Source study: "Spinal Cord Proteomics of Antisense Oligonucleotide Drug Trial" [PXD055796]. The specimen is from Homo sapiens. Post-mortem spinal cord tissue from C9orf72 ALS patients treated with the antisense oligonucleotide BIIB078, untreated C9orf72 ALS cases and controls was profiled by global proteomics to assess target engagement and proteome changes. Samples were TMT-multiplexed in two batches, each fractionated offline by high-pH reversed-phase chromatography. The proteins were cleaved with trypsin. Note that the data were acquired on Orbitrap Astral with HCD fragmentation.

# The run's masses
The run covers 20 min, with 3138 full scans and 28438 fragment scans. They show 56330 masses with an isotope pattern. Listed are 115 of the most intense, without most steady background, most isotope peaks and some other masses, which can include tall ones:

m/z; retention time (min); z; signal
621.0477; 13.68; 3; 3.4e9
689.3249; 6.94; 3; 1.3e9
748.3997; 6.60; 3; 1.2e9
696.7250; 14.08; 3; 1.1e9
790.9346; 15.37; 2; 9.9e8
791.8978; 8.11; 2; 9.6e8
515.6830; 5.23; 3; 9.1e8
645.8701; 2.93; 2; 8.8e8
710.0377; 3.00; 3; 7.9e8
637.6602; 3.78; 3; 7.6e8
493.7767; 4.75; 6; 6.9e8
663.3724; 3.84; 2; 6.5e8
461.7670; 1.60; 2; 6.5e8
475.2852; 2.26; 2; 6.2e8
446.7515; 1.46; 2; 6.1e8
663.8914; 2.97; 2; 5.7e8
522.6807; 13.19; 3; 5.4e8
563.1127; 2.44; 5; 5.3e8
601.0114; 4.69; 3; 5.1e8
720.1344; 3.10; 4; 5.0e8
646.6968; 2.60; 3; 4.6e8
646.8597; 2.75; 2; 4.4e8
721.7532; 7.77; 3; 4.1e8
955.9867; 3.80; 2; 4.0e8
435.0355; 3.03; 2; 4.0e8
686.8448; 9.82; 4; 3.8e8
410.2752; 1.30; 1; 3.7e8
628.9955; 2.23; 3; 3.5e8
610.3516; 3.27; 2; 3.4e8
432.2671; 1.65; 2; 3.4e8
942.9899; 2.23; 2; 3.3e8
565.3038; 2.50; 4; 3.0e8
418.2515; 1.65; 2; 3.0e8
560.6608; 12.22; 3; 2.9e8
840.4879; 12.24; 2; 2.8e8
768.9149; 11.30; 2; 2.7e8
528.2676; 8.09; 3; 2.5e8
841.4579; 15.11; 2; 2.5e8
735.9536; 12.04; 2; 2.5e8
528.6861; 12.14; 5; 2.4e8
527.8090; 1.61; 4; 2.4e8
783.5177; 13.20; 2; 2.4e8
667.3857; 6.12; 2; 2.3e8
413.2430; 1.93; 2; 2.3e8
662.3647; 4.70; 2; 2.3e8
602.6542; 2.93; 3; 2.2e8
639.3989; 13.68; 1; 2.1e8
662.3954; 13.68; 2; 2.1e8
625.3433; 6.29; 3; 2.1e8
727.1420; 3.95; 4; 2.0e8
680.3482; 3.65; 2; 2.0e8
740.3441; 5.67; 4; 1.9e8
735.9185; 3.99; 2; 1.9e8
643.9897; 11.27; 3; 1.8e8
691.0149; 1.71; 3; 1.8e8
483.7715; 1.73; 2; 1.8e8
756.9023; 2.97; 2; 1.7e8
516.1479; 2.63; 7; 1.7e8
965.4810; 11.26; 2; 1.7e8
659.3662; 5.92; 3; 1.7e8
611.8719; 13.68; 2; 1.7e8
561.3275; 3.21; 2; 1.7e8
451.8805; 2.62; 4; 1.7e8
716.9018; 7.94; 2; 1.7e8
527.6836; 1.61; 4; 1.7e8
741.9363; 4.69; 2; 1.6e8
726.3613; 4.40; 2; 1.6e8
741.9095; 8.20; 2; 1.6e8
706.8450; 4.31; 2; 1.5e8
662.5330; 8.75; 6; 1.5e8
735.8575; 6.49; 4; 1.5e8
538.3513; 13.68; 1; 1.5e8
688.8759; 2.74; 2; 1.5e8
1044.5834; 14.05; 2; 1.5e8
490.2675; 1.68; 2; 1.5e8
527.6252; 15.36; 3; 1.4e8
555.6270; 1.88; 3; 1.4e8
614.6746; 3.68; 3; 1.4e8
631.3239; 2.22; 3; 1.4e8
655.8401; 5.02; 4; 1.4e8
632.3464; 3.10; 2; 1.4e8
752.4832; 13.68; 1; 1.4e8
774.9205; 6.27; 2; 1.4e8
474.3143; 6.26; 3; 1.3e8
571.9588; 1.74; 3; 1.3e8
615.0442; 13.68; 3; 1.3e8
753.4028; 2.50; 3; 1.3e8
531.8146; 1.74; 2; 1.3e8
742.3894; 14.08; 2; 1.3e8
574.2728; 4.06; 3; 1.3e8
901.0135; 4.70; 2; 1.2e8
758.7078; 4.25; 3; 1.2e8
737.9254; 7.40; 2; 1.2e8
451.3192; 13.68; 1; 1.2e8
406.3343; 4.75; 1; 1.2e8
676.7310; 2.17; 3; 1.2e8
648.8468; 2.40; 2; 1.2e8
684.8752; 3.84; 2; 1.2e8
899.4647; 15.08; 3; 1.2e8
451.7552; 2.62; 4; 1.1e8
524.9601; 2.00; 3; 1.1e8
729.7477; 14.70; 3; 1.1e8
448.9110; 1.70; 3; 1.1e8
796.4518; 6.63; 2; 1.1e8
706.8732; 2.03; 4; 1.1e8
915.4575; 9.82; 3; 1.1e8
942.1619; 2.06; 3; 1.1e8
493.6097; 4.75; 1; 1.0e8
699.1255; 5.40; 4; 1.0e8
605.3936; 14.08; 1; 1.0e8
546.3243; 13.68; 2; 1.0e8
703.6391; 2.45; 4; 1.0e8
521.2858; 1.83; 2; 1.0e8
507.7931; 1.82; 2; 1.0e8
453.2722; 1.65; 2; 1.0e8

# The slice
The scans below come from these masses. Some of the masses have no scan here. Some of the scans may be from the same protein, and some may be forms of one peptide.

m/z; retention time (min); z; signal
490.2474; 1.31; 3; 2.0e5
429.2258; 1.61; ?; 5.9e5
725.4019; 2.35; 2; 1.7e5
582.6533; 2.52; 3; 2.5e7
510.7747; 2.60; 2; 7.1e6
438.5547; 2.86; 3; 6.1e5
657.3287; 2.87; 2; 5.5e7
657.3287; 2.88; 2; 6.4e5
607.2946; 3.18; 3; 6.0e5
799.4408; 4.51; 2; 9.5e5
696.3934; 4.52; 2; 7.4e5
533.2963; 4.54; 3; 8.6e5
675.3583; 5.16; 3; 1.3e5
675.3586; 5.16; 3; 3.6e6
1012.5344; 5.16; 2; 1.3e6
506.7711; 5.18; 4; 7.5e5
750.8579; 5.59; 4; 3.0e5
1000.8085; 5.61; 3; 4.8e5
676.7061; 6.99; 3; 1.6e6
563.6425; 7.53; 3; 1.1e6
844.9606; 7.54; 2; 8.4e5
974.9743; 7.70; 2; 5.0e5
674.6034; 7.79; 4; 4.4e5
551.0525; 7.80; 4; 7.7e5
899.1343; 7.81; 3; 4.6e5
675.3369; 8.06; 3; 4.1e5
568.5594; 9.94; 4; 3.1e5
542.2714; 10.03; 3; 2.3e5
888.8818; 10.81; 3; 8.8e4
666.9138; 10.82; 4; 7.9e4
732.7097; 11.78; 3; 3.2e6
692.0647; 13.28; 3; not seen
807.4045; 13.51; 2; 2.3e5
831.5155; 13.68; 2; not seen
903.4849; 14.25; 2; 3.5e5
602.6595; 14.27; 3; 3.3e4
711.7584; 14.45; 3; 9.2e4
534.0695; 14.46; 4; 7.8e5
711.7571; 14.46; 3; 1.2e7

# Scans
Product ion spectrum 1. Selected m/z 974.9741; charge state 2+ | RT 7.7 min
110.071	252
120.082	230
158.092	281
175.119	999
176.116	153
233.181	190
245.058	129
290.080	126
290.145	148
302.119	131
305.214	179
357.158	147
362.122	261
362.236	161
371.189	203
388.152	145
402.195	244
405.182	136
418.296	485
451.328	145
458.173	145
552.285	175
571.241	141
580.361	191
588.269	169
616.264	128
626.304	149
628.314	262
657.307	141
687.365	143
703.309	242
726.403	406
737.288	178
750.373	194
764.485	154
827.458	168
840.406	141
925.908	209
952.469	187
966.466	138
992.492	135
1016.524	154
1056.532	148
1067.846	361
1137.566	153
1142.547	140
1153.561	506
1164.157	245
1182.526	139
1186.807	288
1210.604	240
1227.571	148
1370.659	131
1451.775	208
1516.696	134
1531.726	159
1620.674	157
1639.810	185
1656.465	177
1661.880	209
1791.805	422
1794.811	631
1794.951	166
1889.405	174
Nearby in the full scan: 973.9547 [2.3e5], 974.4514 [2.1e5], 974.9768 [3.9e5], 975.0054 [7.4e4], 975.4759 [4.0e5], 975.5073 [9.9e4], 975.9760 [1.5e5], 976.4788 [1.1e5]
Fragment annotation: 175.12: y1 | 1153.56: y9 | 158.09: y1-NH3 | 120.08: immonium F | 305.21: intact tag | 290.15: y2 | 1142.55: b7 | 966.47: p-NH3++
Leading candidate: (tmtpro)-TTC(cam)EAFQLQEFDR
Conf.: probable
Protein: Proline-serine-threonine phosphatase-interacting protein 1 (PSTPIP1, O43586)

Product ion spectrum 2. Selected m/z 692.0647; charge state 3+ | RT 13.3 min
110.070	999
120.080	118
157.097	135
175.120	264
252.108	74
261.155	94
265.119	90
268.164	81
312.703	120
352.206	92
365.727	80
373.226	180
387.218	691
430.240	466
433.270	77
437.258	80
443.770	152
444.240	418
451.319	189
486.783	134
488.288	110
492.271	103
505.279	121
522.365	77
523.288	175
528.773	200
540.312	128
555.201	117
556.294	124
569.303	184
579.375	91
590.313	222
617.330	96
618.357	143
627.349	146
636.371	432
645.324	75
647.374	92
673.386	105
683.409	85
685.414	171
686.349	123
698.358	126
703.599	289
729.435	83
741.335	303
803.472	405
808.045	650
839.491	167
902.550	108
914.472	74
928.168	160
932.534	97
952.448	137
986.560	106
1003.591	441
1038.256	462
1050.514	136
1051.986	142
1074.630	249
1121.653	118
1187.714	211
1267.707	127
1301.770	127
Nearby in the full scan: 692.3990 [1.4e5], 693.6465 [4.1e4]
Fragment annotation: 110.07: immonium H | 387.22: b4++ | 1003.59: y9 | 636.37: b3 | 444.24: b5++ | 803.47: y7 | 175.12: y1 | 1074.63: y10 | 1187.71: y11 | 523.29: b2 | 627.35: b9-H2O++ | 618.36: b3-H2O | 1301.77: y12 | 505.28: b2-H2O | 120.08: immonium F | 902.55: y8 | 986.56: y9-NH3 | 492.27: b6-NH3++ | 252.11: internal HN
Leading candidate: (tmtpro)-MSLHNLATVFGPTLLR
Conf.: confident
Protein: Active breakpoint cluster region-related protein (ABR, Q12979) (or a close relative)

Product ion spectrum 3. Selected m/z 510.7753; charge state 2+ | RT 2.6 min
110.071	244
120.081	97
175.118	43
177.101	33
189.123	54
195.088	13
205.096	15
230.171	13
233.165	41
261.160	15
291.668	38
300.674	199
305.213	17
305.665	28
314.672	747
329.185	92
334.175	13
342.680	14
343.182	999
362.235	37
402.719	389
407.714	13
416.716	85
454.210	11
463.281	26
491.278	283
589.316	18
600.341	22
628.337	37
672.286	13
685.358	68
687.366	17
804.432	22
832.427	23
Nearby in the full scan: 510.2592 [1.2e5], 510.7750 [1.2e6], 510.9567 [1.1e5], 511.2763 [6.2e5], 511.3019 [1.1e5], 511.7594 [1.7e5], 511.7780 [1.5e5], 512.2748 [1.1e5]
Fragment annotation: 343.18: b4++ | 491.28: b2 | 110.07: immonium H | 120.08: immonium F | 416.72: b5++ | 685.36: b4 | 189.12: y2 | 233.17: internal FI-CO | 362.24: b1 | 628.34: b3 | 177.10: internal GF-CO | 463.28: a2 | 832.43: b5 | 804.43: a5 | 600.34: a3 | 305.21: intact tag | 205.10: internal GF | 261.16: internal FI | 334.18: b4-H2O++ | 195.09: internal HG | 407.71: b5-H2O++
Leading candidate: (tmtpro)-GEHGFIG
Conf.: probable
Protein: Fascin (FSCN1, Q16658)

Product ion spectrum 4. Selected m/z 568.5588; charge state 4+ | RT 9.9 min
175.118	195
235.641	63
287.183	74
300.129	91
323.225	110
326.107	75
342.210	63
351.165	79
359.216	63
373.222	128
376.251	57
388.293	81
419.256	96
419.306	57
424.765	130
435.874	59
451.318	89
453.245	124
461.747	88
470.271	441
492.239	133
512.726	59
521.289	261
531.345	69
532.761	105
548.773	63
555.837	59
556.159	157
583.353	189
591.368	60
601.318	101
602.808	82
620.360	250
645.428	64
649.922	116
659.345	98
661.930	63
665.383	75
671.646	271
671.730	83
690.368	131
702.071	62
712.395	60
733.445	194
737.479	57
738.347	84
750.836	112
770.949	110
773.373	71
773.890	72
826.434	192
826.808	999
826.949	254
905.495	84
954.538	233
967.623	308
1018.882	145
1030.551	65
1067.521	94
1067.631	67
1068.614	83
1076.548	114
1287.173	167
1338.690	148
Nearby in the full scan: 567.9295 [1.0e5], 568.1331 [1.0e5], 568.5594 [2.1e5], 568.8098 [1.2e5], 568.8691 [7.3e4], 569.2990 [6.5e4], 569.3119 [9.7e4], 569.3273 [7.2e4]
Fragment annotation: 470.27: y4 | 521.29: b2 | 620.36: b3 | 954.54: y8 | 175.12: y1 | 733.45: b4 | 826.43: y15++ | 583.35: y5 | 373.22: y3 | 453.25: y4-NH3 | 1076.55: b8 | 300.13: internal GNQ | 905.50: b6 | 235.64: y4++ | 712.40: y6
Leading candidate: (tmtpro)-SEVIGDGNQIEIEIPPTR
Conf.: confident
Protein: Phenylalanine--tRNA ligase beta subunit (FARSB, Q9NSD9)

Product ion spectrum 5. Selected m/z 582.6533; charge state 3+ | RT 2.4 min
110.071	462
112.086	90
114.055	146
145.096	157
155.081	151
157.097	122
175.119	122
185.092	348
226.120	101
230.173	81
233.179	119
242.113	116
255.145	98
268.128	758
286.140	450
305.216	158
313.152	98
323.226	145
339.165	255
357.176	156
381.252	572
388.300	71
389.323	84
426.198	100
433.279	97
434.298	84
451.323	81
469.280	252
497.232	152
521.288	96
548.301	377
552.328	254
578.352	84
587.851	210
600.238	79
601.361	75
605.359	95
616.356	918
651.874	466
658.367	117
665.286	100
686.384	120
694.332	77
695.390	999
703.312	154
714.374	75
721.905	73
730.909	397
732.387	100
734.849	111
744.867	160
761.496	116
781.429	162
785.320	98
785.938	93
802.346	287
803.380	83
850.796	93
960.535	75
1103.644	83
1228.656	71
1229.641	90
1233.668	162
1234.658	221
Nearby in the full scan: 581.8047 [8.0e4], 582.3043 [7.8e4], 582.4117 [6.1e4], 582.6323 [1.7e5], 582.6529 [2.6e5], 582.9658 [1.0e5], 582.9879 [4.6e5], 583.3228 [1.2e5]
Fragment annotation: 695.39: y12++ | 616.36: y10++ | 268.13: b3-H2O | 381.25: y4++ | 651.87: y11++ | 286.14: b3 | 730.91: y13++ | 185.09: b2 | 339.17: b4-H2O | 552.33: y8++ | 587.85: y9++ | 781.43: y14++ | 305.22: intact tag | 357.18: b4 | 497.23: b6-H2O | 114.06: b1 | 175.12: y1 | 157.10: a2 | 686.38: y12-H2O++ | 761.50: y4 | 426.20: b5-H2O | 255.15: y2-NH3 | 521.29: y14+++ | 605.36: internal DGK(tmtpro) | 112.09: immonium R-NH3 | 1103.64: y8 | 721.91: y13-H2O++
Leading candidate: (ac)-AATASAGAGGIDGK(tmtpro)PR
Conf.: confident
Protein: Mitochondrial 2-oxoglutarate/malate carrier protein (SLC25A11, Q02978)

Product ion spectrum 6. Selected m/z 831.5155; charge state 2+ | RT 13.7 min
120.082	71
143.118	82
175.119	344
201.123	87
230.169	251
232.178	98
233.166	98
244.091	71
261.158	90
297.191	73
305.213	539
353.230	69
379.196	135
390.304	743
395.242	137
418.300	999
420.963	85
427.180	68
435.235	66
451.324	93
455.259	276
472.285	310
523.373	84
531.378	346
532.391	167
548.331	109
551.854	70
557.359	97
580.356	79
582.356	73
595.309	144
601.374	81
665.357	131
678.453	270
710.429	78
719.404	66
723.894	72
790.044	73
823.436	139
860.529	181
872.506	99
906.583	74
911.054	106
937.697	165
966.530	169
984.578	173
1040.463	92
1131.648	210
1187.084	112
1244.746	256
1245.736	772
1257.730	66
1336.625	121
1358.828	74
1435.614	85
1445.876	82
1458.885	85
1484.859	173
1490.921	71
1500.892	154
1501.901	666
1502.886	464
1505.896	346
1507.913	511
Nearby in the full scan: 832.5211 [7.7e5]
Fragment annotation: 418.30: b1 | 390.30: a1 | 305.21: intact tag | 531.38: b2 | 175.12: y1 | 472.29: y4 | 455.26: y4-NH3 | 678.45: b3 | 1244.75: y12 | 1131.65: y11 | 984.58: y10 | 120.08: immonium F
Leading candidate: (tmtpro)-ILFIGGITAPTVR
Conf.: probable
Protein: Phosphatidylserine synthase 1 (PTDSS1, P48651)

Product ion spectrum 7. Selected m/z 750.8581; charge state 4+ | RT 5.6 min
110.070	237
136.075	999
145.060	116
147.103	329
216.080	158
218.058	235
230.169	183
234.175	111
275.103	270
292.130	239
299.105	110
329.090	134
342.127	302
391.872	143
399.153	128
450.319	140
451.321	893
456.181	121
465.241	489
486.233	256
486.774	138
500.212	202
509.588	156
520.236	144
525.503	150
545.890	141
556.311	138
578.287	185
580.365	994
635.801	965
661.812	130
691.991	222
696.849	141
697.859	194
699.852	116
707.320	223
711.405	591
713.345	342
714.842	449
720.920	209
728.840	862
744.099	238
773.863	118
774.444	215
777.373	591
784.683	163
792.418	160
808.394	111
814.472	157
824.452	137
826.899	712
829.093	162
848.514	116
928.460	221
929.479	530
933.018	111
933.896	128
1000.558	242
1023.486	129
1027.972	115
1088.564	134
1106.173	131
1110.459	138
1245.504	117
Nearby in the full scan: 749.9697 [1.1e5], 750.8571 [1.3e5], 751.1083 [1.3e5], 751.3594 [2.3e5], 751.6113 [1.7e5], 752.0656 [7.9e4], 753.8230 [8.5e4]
Fragment annotation: 136.08: immonium Y | 580.37: y2 | 635.80: b9++ | 451.32: y1 | 728.84: b10++ | 826.90: b12++ | 777.37: b11++ | 711.41: y3 | 929.48: b6 | 465.24: b6++ | 342.13: internal PED | 292.13: internal YQ | 110.07: immonium H | 218.06: internal GC(cam) | 928.46: y5 | 578.29: b8++ | 792.42: b5 | 145.06: internal SG | 1027.97: b15-H2O++
Leading candidate: (tmtpro)-TQSGNHPEDWPVYQEGC(cam)MEK(tmtpro)
Conf.: confident
Protein: CD82 antigen (CD82, P27701)

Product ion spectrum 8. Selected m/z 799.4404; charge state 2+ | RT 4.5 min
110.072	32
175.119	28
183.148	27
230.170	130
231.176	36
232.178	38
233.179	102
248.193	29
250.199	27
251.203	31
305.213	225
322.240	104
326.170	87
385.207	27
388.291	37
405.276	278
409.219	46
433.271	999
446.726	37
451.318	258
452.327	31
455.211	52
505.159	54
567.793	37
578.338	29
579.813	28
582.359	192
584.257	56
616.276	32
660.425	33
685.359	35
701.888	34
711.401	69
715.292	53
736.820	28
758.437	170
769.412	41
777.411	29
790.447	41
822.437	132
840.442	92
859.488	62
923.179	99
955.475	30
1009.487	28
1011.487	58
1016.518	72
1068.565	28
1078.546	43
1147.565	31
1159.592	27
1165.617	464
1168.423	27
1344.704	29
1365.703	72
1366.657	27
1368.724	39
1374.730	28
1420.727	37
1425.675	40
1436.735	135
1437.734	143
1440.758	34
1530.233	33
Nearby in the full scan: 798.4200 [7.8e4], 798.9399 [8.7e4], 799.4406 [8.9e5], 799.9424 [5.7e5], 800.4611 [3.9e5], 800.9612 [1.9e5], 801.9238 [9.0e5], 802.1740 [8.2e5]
Fragment annotation: 433.27: b1 | 1165.62: y7 | 405.28: a1 | 451.32: y1 | 305.21: intact tag | 582.36: y2 | 758.44: b4 | 822.44: y4-H2O | 840.44: y4 | 326.17: internal PLD | 1016.52: b6 | 711.40: y3 | 584.26: internal PLDEE | 505.16: internal DEEM | 715.29: internal PLDEEM | 455.21: internal PLDE | 790.45: p-H2O++ | 1147.57: b7 | 955.48: y5 | 1068.57: y6
Leading candidate: (tmtpro)-QPLDEEMK(tmtpro)
Conf.: confident
Protein: Sodium/potassium-transporting ATPase subunit alpha-3 (ATP1A3, P13637)

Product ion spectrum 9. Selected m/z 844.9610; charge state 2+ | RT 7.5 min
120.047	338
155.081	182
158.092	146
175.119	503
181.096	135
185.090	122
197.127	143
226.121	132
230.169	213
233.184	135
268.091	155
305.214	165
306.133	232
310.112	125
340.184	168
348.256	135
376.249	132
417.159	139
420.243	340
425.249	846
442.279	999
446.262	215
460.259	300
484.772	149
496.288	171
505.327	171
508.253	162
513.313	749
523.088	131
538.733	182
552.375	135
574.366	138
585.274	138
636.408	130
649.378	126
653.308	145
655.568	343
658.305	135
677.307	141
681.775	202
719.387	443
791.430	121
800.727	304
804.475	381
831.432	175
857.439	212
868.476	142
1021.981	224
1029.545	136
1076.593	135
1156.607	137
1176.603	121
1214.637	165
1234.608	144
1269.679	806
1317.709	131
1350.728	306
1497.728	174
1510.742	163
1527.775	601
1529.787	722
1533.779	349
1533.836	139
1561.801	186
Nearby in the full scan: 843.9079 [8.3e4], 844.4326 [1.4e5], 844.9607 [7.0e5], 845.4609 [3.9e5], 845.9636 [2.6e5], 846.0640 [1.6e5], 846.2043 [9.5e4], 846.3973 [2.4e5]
Fragment annotation: 442.28: y4 | 425.25: y4-NH3 | 1269.68: y12 | 513.31: y5 | 175.12: y1 | 719.39: b4 | 420.24: b1 | 857.44: y8 | 505.33: a2 | 496.29: y5-NH3 | 305.21: intact tag | 158.09: y1-NH3 | 1156.61: y11 | 1029.55: b7-H2O | 226.12: internal APG | 1176.60: b8
Leading candidate: (tmtpro)-DLGELSQEAPGLR
Conf.: confident
Protein: Pleckstrin homology domain-containing family O member 2 (PLEKHO2, Q8TD55)

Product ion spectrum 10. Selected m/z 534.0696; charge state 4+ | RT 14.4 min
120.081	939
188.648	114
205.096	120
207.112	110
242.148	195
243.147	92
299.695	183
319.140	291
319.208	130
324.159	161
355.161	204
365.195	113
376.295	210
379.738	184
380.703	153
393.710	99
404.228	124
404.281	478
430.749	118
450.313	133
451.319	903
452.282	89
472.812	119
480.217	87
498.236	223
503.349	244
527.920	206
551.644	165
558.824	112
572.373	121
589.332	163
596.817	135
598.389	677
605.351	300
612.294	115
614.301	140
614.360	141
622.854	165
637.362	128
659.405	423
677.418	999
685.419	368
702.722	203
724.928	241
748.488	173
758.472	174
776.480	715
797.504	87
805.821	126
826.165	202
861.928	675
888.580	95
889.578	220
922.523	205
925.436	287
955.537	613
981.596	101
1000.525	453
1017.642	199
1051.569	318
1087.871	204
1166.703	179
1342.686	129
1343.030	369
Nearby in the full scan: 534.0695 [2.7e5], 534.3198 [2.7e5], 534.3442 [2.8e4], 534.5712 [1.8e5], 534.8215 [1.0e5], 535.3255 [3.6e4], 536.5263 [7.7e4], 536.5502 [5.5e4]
Fragment annotation: 677.42: b4 | 120.08: immonium F | 451.32: y1 | 776.48: b5 | 598.39: y2 | 404.28: b1 | 659.41: b4-H2O | 685.42: y3 | 319.14: internal FGN | 503.35: b2 | 889.58: b6 | 376.30: a1 | 1017.64: b7 | 242.15: internal LQ | 299.70: y2++ | 758.47: b5-H2O | 748.49: a5 | 622.85: y8++ | 572.37: b3-H2O | 205.10: internal FG | 558.82: y7++
Leading candidate: (tmtpro)-VVSSVLQFGNISFK(tmtpro)
Conf.: confident
Protein: Myosin-10 (MYH10, P35580)

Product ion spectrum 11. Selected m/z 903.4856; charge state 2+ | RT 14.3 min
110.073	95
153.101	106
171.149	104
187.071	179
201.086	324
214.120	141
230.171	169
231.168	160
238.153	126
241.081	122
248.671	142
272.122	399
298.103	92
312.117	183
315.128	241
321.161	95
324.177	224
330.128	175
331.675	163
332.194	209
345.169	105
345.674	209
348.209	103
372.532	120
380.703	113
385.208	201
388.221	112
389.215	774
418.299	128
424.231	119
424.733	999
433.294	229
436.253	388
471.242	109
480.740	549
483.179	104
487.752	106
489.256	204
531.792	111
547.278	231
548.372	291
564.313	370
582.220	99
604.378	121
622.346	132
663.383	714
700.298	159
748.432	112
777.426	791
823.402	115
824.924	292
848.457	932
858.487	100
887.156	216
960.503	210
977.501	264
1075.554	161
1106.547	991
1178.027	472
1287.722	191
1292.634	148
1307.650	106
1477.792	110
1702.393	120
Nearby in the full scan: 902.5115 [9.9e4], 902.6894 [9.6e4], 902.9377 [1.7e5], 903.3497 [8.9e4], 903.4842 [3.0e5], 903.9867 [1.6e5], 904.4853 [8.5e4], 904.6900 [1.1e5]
Fragment annotation: 1106.55: b7 | 848.46: b5 | 777.43: b4 | 663.38: b3 | 272.12: internal VGD | 436.25: b1 | 564.31: b2 | 977.50: b6 | 315.13: internal NAE | 547.28: b2-NH3 | 385.21: y4-H2O | 312.12: internal AEE-H2O | 330.13: internal AEE | 231.17: y2
Leading candidate: (tmtpro)-MQVNAEEVVVGDLV
Conf.: confident
Protein: Sodium/potassium-transporting ATPase subunit alpha-3 (ATP1A3, P13637)

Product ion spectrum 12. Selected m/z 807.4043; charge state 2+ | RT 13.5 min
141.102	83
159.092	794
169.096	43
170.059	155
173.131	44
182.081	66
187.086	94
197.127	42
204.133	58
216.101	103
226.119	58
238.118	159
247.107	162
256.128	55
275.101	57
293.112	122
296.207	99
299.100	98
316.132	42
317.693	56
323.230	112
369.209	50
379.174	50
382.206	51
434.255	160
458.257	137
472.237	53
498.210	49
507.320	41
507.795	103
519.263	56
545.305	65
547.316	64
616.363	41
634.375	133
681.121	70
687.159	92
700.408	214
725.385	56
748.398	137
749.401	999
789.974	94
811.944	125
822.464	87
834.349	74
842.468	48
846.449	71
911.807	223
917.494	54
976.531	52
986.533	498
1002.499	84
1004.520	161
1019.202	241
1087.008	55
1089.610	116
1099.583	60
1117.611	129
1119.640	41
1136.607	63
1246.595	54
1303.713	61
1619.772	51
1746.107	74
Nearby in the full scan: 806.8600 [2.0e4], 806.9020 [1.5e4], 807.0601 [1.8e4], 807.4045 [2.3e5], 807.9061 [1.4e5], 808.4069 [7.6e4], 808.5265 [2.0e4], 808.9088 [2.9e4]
Fragment annotation: 749.40: b4 | 159.09: immonium W | 1004.52: b7 | 434.26: b1 | 238.12: internal PAS-H2O | 634.38: b3 | 1117.61: b8 | 293.11: y2-H2O | 1089.61: a8 | 846.45: b5 | 182.08: y1 | 1099.58: b8-H2O | 256.13: internal PAS | 917.49: b6 | 976.53: a7 | 616.36: b3-H2O
Leading candidate: (tmtpro)-ETVDPASLWEY
Conf.: confident
Protein: Fascin (FSCN1, Q16658)

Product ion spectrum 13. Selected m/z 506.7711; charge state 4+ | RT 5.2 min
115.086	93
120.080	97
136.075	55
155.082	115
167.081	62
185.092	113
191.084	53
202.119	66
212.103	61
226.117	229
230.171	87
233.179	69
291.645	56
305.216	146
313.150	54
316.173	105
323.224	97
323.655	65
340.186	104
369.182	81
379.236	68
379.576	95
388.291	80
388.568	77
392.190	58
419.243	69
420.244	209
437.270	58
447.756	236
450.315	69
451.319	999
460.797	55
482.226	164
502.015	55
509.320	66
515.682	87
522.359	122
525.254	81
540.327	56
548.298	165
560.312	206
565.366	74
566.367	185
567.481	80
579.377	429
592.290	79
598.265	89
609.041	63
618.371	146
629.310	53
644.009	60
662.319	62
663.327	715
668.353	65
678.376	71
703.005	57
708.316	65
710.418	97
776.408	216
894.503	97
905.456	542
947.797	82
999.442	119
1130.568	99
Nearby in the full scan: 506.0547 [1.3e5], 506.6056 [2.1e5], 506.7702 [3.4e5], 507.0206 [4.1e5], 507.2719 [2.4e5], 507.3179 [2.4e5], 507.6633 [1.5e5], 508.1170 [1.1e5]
Fragment annotation: 451.32: y1 | 663.33: b3 | 905.46: b5 | 579.38: y3 | 447.76: y6++ | 226.12: internal PGA | 776.41: b4 | 420.24: b1 | 560.31: y9++ | 548.30: b2 | 305.22: intact tag | 522.36: y2 | 155.08: internal PG | 185.09: internal PS | 340.19: internal LEP | 1130.57: b8 | 894.50: y6 | 710.42: y4 | 167.08: internal PS-H2O | 313.15: internal GAPS
Leading candidate: (tmtpro)-DQDLEPGAPSMGAK(tmtpro)
Conf.: confident
Protein: Bifunctional glutamate/proline--tRNA ligase (EPRS1, P07814)

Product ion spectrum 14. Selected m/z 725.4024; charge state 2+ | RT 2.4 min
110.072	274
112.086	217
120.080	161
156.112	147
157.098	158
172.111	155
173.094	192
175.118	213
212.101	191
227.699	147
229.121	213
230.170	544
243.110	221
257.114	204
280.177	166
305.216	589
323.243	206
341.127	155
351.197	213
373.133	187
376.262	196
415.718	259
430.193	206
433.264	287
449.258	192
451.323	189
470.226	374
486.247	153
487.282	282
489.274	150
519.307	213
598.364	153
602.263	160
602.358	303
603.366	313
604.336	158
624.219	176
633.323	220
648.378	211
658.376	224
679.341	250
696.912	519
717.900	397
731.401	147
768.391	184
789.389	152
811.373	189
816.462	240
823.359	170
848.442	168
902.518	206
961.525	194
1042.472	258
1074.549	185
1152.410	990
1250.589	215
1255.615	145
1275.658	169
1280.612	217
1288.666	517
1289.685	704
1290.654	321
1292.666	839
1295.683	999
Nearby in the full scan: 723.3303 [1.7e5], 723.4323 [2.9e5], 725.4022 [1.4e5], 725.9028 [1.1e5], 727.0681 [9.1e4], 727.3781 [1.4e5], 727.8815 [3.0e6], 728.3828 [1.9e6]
Fragment annotation: 602.36: y5 | 112.09: immonium R-NH3 | 175.12: y1 | 961.53: b7 | 1074.55: y10 | 848.44: b6 | 489.27: y4 | 731.40: y6
Leading candidate: (tmtpro)-AGGQTEINSLR
Conf.: probable
Protein: Proline-serine-threonine phosphatase-interacting protein 1 (PSTPIP1, O43586)

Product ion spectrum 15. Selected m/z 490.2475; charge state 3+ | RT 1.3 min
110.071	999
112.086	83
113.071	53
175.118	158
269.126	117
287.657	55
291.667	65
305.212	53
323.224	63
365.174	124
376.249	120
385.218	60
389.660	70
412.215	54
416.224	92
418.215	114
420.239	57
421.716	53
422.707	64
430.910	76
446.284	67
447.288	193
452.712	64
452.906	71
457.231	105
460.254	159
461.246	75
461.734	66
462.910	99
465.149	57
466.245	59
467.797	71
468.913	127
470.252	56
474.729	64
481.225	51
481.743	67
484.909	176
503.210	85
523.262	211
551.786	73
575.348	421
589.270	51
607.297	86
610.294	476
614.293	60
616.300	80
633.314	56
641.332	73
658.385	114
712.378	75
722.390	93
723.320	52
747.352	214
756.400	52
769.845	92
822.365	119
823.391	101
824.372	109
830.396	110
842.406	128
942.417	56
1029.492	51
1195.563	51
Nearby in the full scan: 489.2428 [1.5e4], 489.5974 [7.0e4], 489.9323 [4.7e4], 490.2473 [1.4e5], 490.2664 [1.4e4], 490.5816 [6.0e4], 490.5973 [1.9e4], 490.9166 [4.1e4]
Fragment annotation: 110.07: immonium H | 610.29: y5 | 575.35: b3 | 747.35: y6 | 523.26: y4 | 447.29: b2 | 175.12: y1 | 842.41: b5-NH3 | 468.91: p-CH4SO+++ | 365.17: y6-H2O++ | 376.25: b1 | 658.39: b4-CH4SO | 722.39: b4 | 503.21: y8-NH3++ | 112.09: immonium R-NH3 | 466.25: y3 | 305.21: intact tag | 421.72: b5-NH3++ | 1029.49: y9-CH4SO
Leading candidate: (tmtpro)-AAQM(ox)HSGYQR
Conf.: confident
Protein: RNA-binding protein 14 (RBM14, Q96PK6)

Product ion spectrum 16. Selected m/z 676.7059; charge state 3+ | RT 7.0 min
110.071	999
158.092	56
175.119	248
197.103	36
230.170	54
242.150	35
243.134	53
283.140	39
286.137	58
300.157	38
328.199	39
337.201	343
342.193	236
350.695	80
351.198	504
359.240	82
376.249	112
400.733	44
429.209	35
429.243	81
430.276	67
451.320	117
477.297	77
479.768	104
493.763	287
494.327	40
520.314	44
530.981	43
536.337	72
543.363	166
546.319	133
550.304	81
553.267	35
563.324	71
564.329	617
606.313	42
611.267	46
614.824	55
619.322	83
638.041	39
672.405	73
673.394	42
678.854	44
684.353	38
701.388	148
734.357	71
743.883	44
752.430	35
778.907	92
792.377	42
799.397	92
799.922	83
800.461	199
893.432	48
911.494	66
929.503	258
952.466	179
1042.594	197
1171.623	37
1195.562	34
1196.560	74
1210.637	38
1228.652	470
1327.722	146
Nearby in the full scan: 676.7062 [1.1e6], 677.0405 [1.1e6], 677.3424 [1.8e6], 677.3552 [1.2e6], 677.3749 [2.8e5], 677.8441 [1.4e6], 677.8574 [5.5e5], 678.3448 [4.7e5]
Fragment annotation: 110.07: immonium H | 564.33: b3 | 351.20: b4++ | 1228.65: b9 | 493.76: b7++ | 929.50: y8 | 175.12: y1 | 342.19: b4-H2O++ | 800.46: b5 | 1042.59: y9 | 543.36: y5 | 701.39: b4 | 1327.72: y12 | 546.32: b3-H2O | 376.25: b1 | 799.92: b12++ | 359.24: y3 | 429.24: b6++ | 550.30: b8++ | 477.30: b2 | 672.41: y6 | 536.34: a3 | 430.28: y4 | 911.49: y8-H2O | 286.14: internal VGE | 158.09: y1-NH3 | 614.82: b9++ | 243.13: internal EI | 400.73: b5++ | 678.85: b10++ | 673.39: a4 | 606.31: y11-NH3++ | 300.16: internal GEI | 1210.64: b9-H2O | 1171.62: y10
Leading candidate: (tmtpro)-ATSHVGEIEQELALAR
Conf.: confident
Protein: CAP-Gly domain-containing linker protein 1 (CLIP1, P30622)

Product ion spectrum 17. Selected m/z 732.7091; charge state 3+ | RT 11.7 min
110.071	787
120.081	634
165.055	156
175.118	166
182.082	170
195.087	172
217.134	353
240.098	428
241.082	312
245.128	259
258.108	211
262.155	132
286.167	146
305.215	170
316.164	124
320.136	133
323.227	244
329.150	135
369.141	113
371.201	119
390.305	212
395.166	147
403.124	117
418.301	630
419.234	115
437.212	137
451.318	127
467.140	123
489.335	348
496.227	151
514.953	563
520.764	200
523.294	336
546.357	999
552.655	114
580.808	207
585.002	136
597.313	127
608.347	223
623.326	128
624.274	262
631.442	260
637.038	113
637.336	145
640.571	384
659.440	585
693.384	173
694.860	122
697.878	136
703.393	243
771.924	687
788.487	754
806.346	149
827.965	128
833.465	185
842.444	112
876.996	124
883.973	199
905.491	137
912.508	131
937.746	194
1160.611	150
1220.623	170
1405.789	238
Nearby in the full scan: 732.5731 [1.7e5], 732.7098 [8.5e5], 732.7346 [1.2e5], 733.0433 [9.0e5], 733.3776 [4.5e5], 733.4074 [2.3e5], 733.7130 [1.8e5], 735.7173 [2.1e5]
Fragment annotation: 546.36: b3 | 110.07: immonium H | 788.49: b5 | 120.08: immonium F | 418.30: b1 | 659.44: b4 | 489.34: b2 | 624.27: y5 | 390.31: a1 | 883.97: b14++ | 182.08: y1 | 305.22: intact tag | 1160.61: b8 | 806.35: y7-H2O | 395.17: internal EAHG | 437.21: internal VEAH | 329.15: y2
Leading candidate: (tmtpro)-IAGLEQEDLVEAHGTFY
Conf.: confident
Protein: NAD-dependent protein deacetylase sirtuin-2 (SIRT2, Q8IXJ6)

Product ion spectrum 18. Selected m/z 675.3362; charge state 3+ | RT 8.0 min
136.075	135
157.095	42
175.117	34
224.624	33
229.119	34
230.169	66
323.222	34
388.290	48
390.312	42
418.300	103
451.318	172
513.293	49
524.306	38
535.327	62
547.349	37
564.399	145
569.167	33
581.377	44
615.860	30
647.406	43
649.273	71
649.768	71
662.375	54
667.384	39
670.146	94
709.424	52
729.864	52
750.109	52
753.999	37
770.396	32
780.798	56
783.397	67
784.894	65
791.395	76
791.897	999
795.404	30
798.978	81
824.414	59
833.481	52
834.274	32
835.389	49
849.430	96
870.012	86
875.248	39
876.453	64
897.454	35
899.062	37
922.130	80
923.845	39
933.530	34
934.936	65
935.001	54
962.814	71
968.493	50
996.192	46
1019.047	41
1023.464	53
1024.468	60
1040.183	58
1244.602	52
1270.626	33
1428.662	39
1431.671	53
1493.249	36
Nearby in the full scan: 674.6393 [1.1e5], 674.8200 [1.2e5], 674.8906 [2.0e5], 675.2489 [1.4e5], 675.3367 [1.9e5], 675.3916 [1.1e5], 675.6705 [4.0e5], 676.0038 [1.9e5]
Fragment annotation: 451.32: y1 | 564.40: y2 | 136.08: immonium Y | 418.30: b1 | 1024.47: b6 M+1 | 662.38: b3 | 1023.46: b6 | 547.35: b2
Leading candidate: (tmtpro)-IEDMDDNC(cam)YLK(tmtpro)
Conf.: confident
Protein: CD48 antigen (CD48, P09326)

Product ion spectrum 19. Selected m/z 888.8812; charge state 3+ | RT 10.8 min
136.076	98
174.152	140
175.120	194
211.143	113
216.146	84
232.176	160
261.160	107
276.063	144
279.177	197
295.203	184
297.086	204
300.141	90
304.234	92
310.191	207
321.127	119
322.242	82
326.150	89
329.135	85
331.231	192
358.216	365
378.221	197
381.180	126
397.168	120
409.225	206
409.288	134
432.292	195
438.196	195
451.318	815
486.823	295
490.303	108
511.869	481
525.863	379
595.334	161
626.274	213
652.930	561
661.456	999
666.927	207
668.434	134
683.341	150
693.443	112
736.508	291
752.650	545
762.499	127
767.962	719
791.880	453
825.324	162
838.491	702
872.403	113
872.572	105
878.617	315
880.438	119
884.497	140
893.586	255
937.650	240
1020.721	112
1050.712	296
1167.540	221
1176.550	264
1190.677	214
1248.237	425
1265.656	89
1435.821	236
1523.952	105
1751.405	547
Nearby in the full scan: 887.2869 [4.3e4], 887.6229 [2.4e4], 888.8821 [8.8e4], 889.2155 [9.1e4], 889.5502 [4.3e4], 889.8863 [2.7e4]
Fragment annotation: 661.46: y3 | 451.32: y1 | 767.96: b9++ | 838.49: b11-NH3++ | 525.86: b4++ | 1050.71: b4 | 486.82: y6++ | 666.93: b7++ | 331.23: y3++ | 762.50: y4
Leading candidate: (tmtpro)-K(tmtpro)ISLPGQMAGTPITPLK(tmtpro)
Conf.: confident
Protein: Golgi reassembly-stacking protein 2 (GORASP2, Q9H8Y8)

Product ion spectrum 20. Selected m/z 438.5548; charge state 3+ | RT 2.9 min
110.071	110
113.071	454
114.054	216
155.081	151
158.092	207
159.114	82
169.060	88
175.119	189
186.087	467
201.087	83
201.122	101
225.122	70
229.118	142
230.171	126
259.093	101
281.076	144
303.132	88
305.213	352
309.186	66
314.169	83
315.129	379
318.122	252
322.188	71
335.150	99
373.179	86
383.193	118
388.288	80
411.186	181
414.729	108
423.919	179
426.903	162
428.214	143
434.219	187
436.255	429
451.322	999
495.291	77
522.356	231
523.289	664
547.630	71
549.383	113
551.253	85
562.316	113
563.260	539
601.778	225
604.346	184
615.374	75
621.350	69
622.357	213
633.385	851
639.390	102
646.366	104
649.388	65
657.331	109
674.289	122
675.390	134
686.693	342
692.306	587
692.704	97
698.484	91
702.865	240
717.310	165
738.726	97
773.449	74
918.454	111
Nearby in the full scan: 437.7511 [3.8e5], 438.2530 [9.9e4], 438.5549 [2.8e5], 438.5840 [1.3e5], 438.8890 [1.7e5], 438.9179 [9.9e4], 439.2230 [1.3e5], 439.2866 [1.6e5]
Fragment annotation: 523.29: b2 | 692.31: y5 | 563.26: y4 | 436.26: b1 | 305.21: intact tag | 318.12: y2-NH3 | 622.36: b3 | 158.09: y1-NH3 | 175.12: y1 | 434.22: y3 | 604.35: b3-H2O | 674.29: y5-H2O | 657.33: p++ | 335.15: y2 | 495.29: a2
Leading candidate: (tmtpro)-MSVEEVC(cam)R
Conf.: confident
Protein: Sodium/potassium-transporting ATPase subunit alpha-3 (ATP1A3, P13637)

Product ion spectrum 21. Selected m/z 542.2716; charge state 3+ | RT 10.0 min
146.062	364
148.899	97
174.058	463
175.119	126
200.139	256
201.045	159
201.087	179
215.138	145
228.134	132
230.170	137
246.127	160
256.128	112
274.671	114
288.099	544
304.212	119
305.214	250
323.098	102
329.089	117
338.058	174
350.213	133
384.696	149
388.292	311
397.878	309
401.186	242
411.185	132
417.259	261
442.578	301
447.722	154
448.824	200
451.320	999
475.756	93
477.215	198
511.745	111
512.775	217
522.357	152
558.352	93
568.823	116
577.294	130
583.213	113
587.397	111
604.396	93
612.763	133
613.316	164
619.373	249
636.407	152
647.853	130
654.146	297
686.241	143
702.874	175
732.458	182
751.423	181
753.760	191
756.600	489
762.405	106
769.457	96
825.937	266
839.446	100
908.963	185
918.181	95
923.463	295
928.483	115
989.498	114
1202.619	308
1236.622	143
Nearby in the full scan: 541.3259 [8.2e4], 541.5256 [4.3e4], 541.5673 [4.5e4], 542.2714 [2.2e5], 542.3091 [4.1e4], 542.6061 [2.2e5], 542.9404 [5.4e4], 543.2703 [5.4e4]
Fragment annotation: 451.32: y1 | 288.10: b2 | 174.06: b1 | 146.06: a1 | 305.21: intact tag | 619.37: y3-NH3 | 401.19: b3 | 512.78: y6++ | 751.42: y4 | 447.72: y5-NH3++ | 522.36: y2 | 636.41: y3 | 577.29: y7++
Leading candidate: (ac)-MNLAEIC(cam)DNAK(tmtpro)
Conf.: confident
Protein: Katanin p60 ATPase-containing subunit A-like 1 (KATNAL1, Q9BW62)

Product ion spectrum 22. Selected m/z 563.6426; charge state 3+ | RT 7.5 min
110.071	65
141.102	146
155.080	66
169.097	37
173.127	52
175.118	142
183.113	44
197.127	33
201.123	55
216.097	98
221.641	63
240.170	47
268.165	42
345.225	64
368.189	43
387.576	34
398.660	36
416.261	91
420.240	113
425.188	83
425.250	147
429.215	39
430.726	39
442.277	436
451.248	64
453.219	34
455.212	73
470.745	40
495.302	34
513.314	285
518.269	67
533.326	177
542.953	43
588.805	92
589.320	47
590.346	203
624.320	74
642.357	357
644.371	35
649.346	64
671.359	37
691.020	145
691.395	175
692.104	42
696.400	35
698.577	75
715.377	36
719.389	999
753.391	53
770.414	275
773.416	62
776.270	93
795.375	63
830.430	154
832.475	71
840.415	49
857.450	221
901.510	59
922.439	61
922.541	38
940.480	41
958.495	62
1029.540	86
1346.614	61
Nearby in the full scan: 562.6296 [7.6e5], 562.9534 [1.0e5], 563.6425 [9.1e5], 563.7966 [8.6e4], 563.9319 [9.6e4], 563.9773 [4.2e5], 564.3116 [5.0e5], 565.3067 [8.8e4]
The same neutral mass as scan 9, in a different charge state and at about the same time. The peaks in common include scan 9's b1, b4, y1, y4, y5 and y8.
Fragment annotation: 719.39: b4 | 442.28: y4 | 642.36: y6 | 513.31: y5 | 770.41: y7 | 857.45: y8 | 590.35: b3 | 533.33: b2 | 691.40: a4 | 425.25: y4-NH3 | 141.10: internal AP-CO | 175.12: y1 | 420.24: b1 | 216.10: internal SQ | 832.48: b5 | 155.08: internal PG | 345.23: y3 | 221.64: y4++ | 201.12: internal LS | 753.39: y7-NH3 | 173.13: internal LS-CO | 840.42: y8-NH3 | 183.11: internal LS-H2O | 268.17: internal PGL | 169.10: internal AP
Leading candidate: (tmtpro)-DLGELSQEAPGLR
Conf.: confident
Protein: Pleckstrin homology domain-containing family O member 2 (PLEKHO2, Q8TD55)

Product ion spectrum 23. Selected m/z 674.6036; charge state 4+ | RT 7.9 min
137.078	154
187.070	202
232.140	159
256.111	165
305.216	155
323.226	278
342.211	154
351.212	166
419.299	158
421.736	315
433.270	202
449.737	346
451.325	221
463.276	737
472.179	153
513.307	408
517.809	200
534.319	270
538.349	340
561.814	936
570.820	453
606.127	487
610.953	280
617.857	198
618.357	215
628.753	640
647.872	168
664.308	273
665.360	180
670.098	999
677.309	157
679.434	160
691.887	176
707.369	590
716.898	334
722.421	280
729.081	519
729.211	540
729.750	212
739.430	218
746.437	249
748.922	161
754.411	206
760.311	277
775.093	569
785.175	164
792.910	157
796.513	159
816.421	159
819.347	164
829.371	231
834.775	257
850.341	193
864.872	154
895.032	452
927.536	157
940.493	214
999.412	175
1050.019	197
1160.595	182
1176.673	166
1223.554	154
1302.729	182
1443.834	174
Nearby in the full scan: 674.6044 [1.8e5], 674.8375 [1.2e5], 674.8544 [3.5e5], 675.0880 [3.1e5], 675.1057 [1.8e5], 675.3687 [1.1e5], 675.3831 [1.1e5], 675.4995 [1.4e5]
Fragment annotation: 670.10: p-H2O++++ | 561.81: b8-H2O++ | 463.28: b5++ | 570.82: b8++ | 538.35: y2 | 451.33: y1 | 739.43: b11-H2O++ | 618.36: b9-H2O++ | 433.27: b1 | 691.89: b10++ | 796.51: b4 | 305.22: intact tag | 342.21: b3++
Leading candidate: (tmtpro)-QLHLEGASLELSDDDTESK(tmtpro)
Conf.: probable
Protein: Myosin-10 (MYH10, P35580)

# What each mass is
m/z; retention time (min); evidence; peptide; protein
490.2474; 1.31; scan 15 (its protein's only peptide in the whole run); (tmtpro)-AAQM(ox)HSGYQR; RBM14 (rests on one peptide)
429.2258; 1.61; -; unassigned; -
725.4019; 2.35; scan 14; (tmtpro)-AGGQTEINSLR; PSTPIP1
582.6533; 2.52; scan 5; (ac)-AATASAGAGGIDGK(tmtpro)PR; SLC25A11
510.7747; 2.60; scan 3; (tmtpro)-GEHGFIG; FSCN1
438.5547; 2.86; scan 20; (tmtpro)-MSVEEVC(cam)R; ATP1A3
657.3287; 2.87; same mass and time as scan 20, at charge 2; (tmtpro)-MSVEEVC(cam)R; ATP1A3
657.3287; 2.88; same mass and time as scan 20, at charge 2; (tmtpro)-MSVEEVC(cam)R; ATP1A3
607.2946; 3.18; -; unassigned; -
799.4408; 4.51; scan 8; (tmtpro)-QPLDEEMK(tmtpro); ATP1A3
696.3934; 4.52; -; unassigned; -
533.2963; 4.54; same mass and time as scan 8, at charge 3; (tmtpro)-QPLDEEMK(tmtpro); ATP1A3
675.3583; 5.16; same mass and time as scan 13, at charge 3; (tmtpro)-DQDLEPGAPSMGAK(tmtpro); EPRS1
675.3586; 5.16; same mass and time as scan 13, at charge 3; (tmtpro)-DQDLEPGAPSMGAK(tmtpro); EPRS1
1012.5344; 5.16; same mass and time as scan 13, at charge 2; (tmtpro)-DQDLEPGAPSMGAK(tmtpro); EPRS1
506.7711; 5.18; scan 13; (tmtpro)-DQDLEPGAPSMGAK(tmtpro); EPRS1
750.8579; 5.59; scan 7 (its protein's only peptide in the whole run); (tmtpro)-TQSGNHPEDWPVYQEGC(cam)MEK(tmtpro); CD82 (rests on one peptide)
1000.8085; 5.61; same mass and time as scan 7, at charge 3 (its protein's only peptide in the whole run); (tmtpro)-TQSGNHPEDWPVYQEGC(cam)MEK(tmtpro); CD82 (rests on one peptide)
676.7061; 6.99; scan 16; (tmtpro)-ATSHVGEIEQELALAR; CLIP1
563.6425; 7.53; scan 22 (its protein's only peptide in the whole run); (tmtpro)-DLGELSQEAPGLR; PLEKHO2 (rests on one peptide)
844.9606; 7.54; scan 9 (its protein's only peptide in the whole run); (tmtpro)-DLGELSQEAPGLR; PLEKHO2 (rests on one peptide)
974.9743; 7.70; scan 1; (tmtpro)-TTC(cam)EAFQLQEFDR; PSTPIP1
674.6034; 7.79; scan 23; (tmtpro)-QLHLEGASLELSDDDTESK(tmtpro); MYH10
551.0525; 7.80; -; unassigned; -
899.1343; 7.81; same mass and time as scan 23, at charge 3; (tmtpro)-QLHLEGASLELSDDDTESK(tmtpro); MYH10
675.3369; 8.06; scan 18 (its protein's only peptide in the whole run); (tmtpro)-IEDMDDNC(cam)YLK(tmtpro); CD48 (rests on one peptide)
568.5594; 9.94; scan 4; (tmtpro)-SEVIGDGNQIEIEIPPTR; FARSB
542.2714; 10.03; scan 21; (ac)-MNLAEIC(cam)DNAK(tmtpro); KATNAL1
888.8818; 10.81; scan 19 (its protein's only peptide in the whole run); (tmtpro)-K(tmtpro)ISLPGQMAGTPITPLK(tmtpro); GORASP2 (rests on one peptide)
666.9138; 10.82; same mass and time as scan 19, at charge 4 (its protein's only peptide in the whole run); (tmtpro)-K(tmtpro)ISLPGQMAGTPITPLK(tmtpro); GORASP2 (rests on one peptide)
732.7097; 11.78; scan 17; (tmtpro)-IAGLEQEDLVEAHGTFY; SIRT2
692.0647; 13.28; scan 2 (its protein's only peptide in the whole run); (tmtpro)-MSLHNLATVFGPTLLR; ABR (or a close relative) (rests on one peptide)
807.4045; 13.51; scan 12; (tmtpro)-ETVDPASLWEY; FSCN1
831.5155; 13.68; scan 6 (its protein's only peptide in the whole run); (tmtpro)-ILFIGGITAPTVR; PTDSS1 (rests on one peptide)
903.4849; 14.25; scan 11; (tmtpro)-MQVNAEEVVVGDLV; ATP1A3
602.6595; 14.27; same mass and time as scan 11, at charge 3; (tmtpro)-MQVNAEEVVVGDLV; ATP1A3
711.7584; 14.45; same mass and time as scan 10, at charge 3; (tmtpro)-VVSSVLQFGNISFK(tmtpro); MYH10
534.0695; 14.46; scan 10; (tmtpro)-VVSSVLQFGNISFK(tmtpro); MYH10
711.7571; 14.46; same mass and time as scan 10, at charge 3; (tmtpro)-VVSSVLQFGNISFK(tmtpro); MYH10

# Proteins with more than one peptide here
- Scans 1 and 14: 2 peptides of Proline-serine-threonine phosphatase-interacting protein 1 (PSTPIP1, O43586). These scans cover residues 64-74 and 211-223 of its 416 residues.
- Scans 3 and 12: 2 peptides of Fascin (FSCN1, Q16658). These scans cover residues 390-396 and 483-493 of its 493 residues.
- Scans 8, 11 and 20: 3 peptides of Sodium/potassium-transporting ATPase subunit alpha-3 (ATP1A3, P13637). These scans cover residues 36-43, 168-181 and 518-525 of its 1013 residues.
- Scans 10 and 23: 2 peptides of Myosin-10 (MYH10, P35580). These scans cover residues 349-362 and 1945-1963 of its 1976 residues.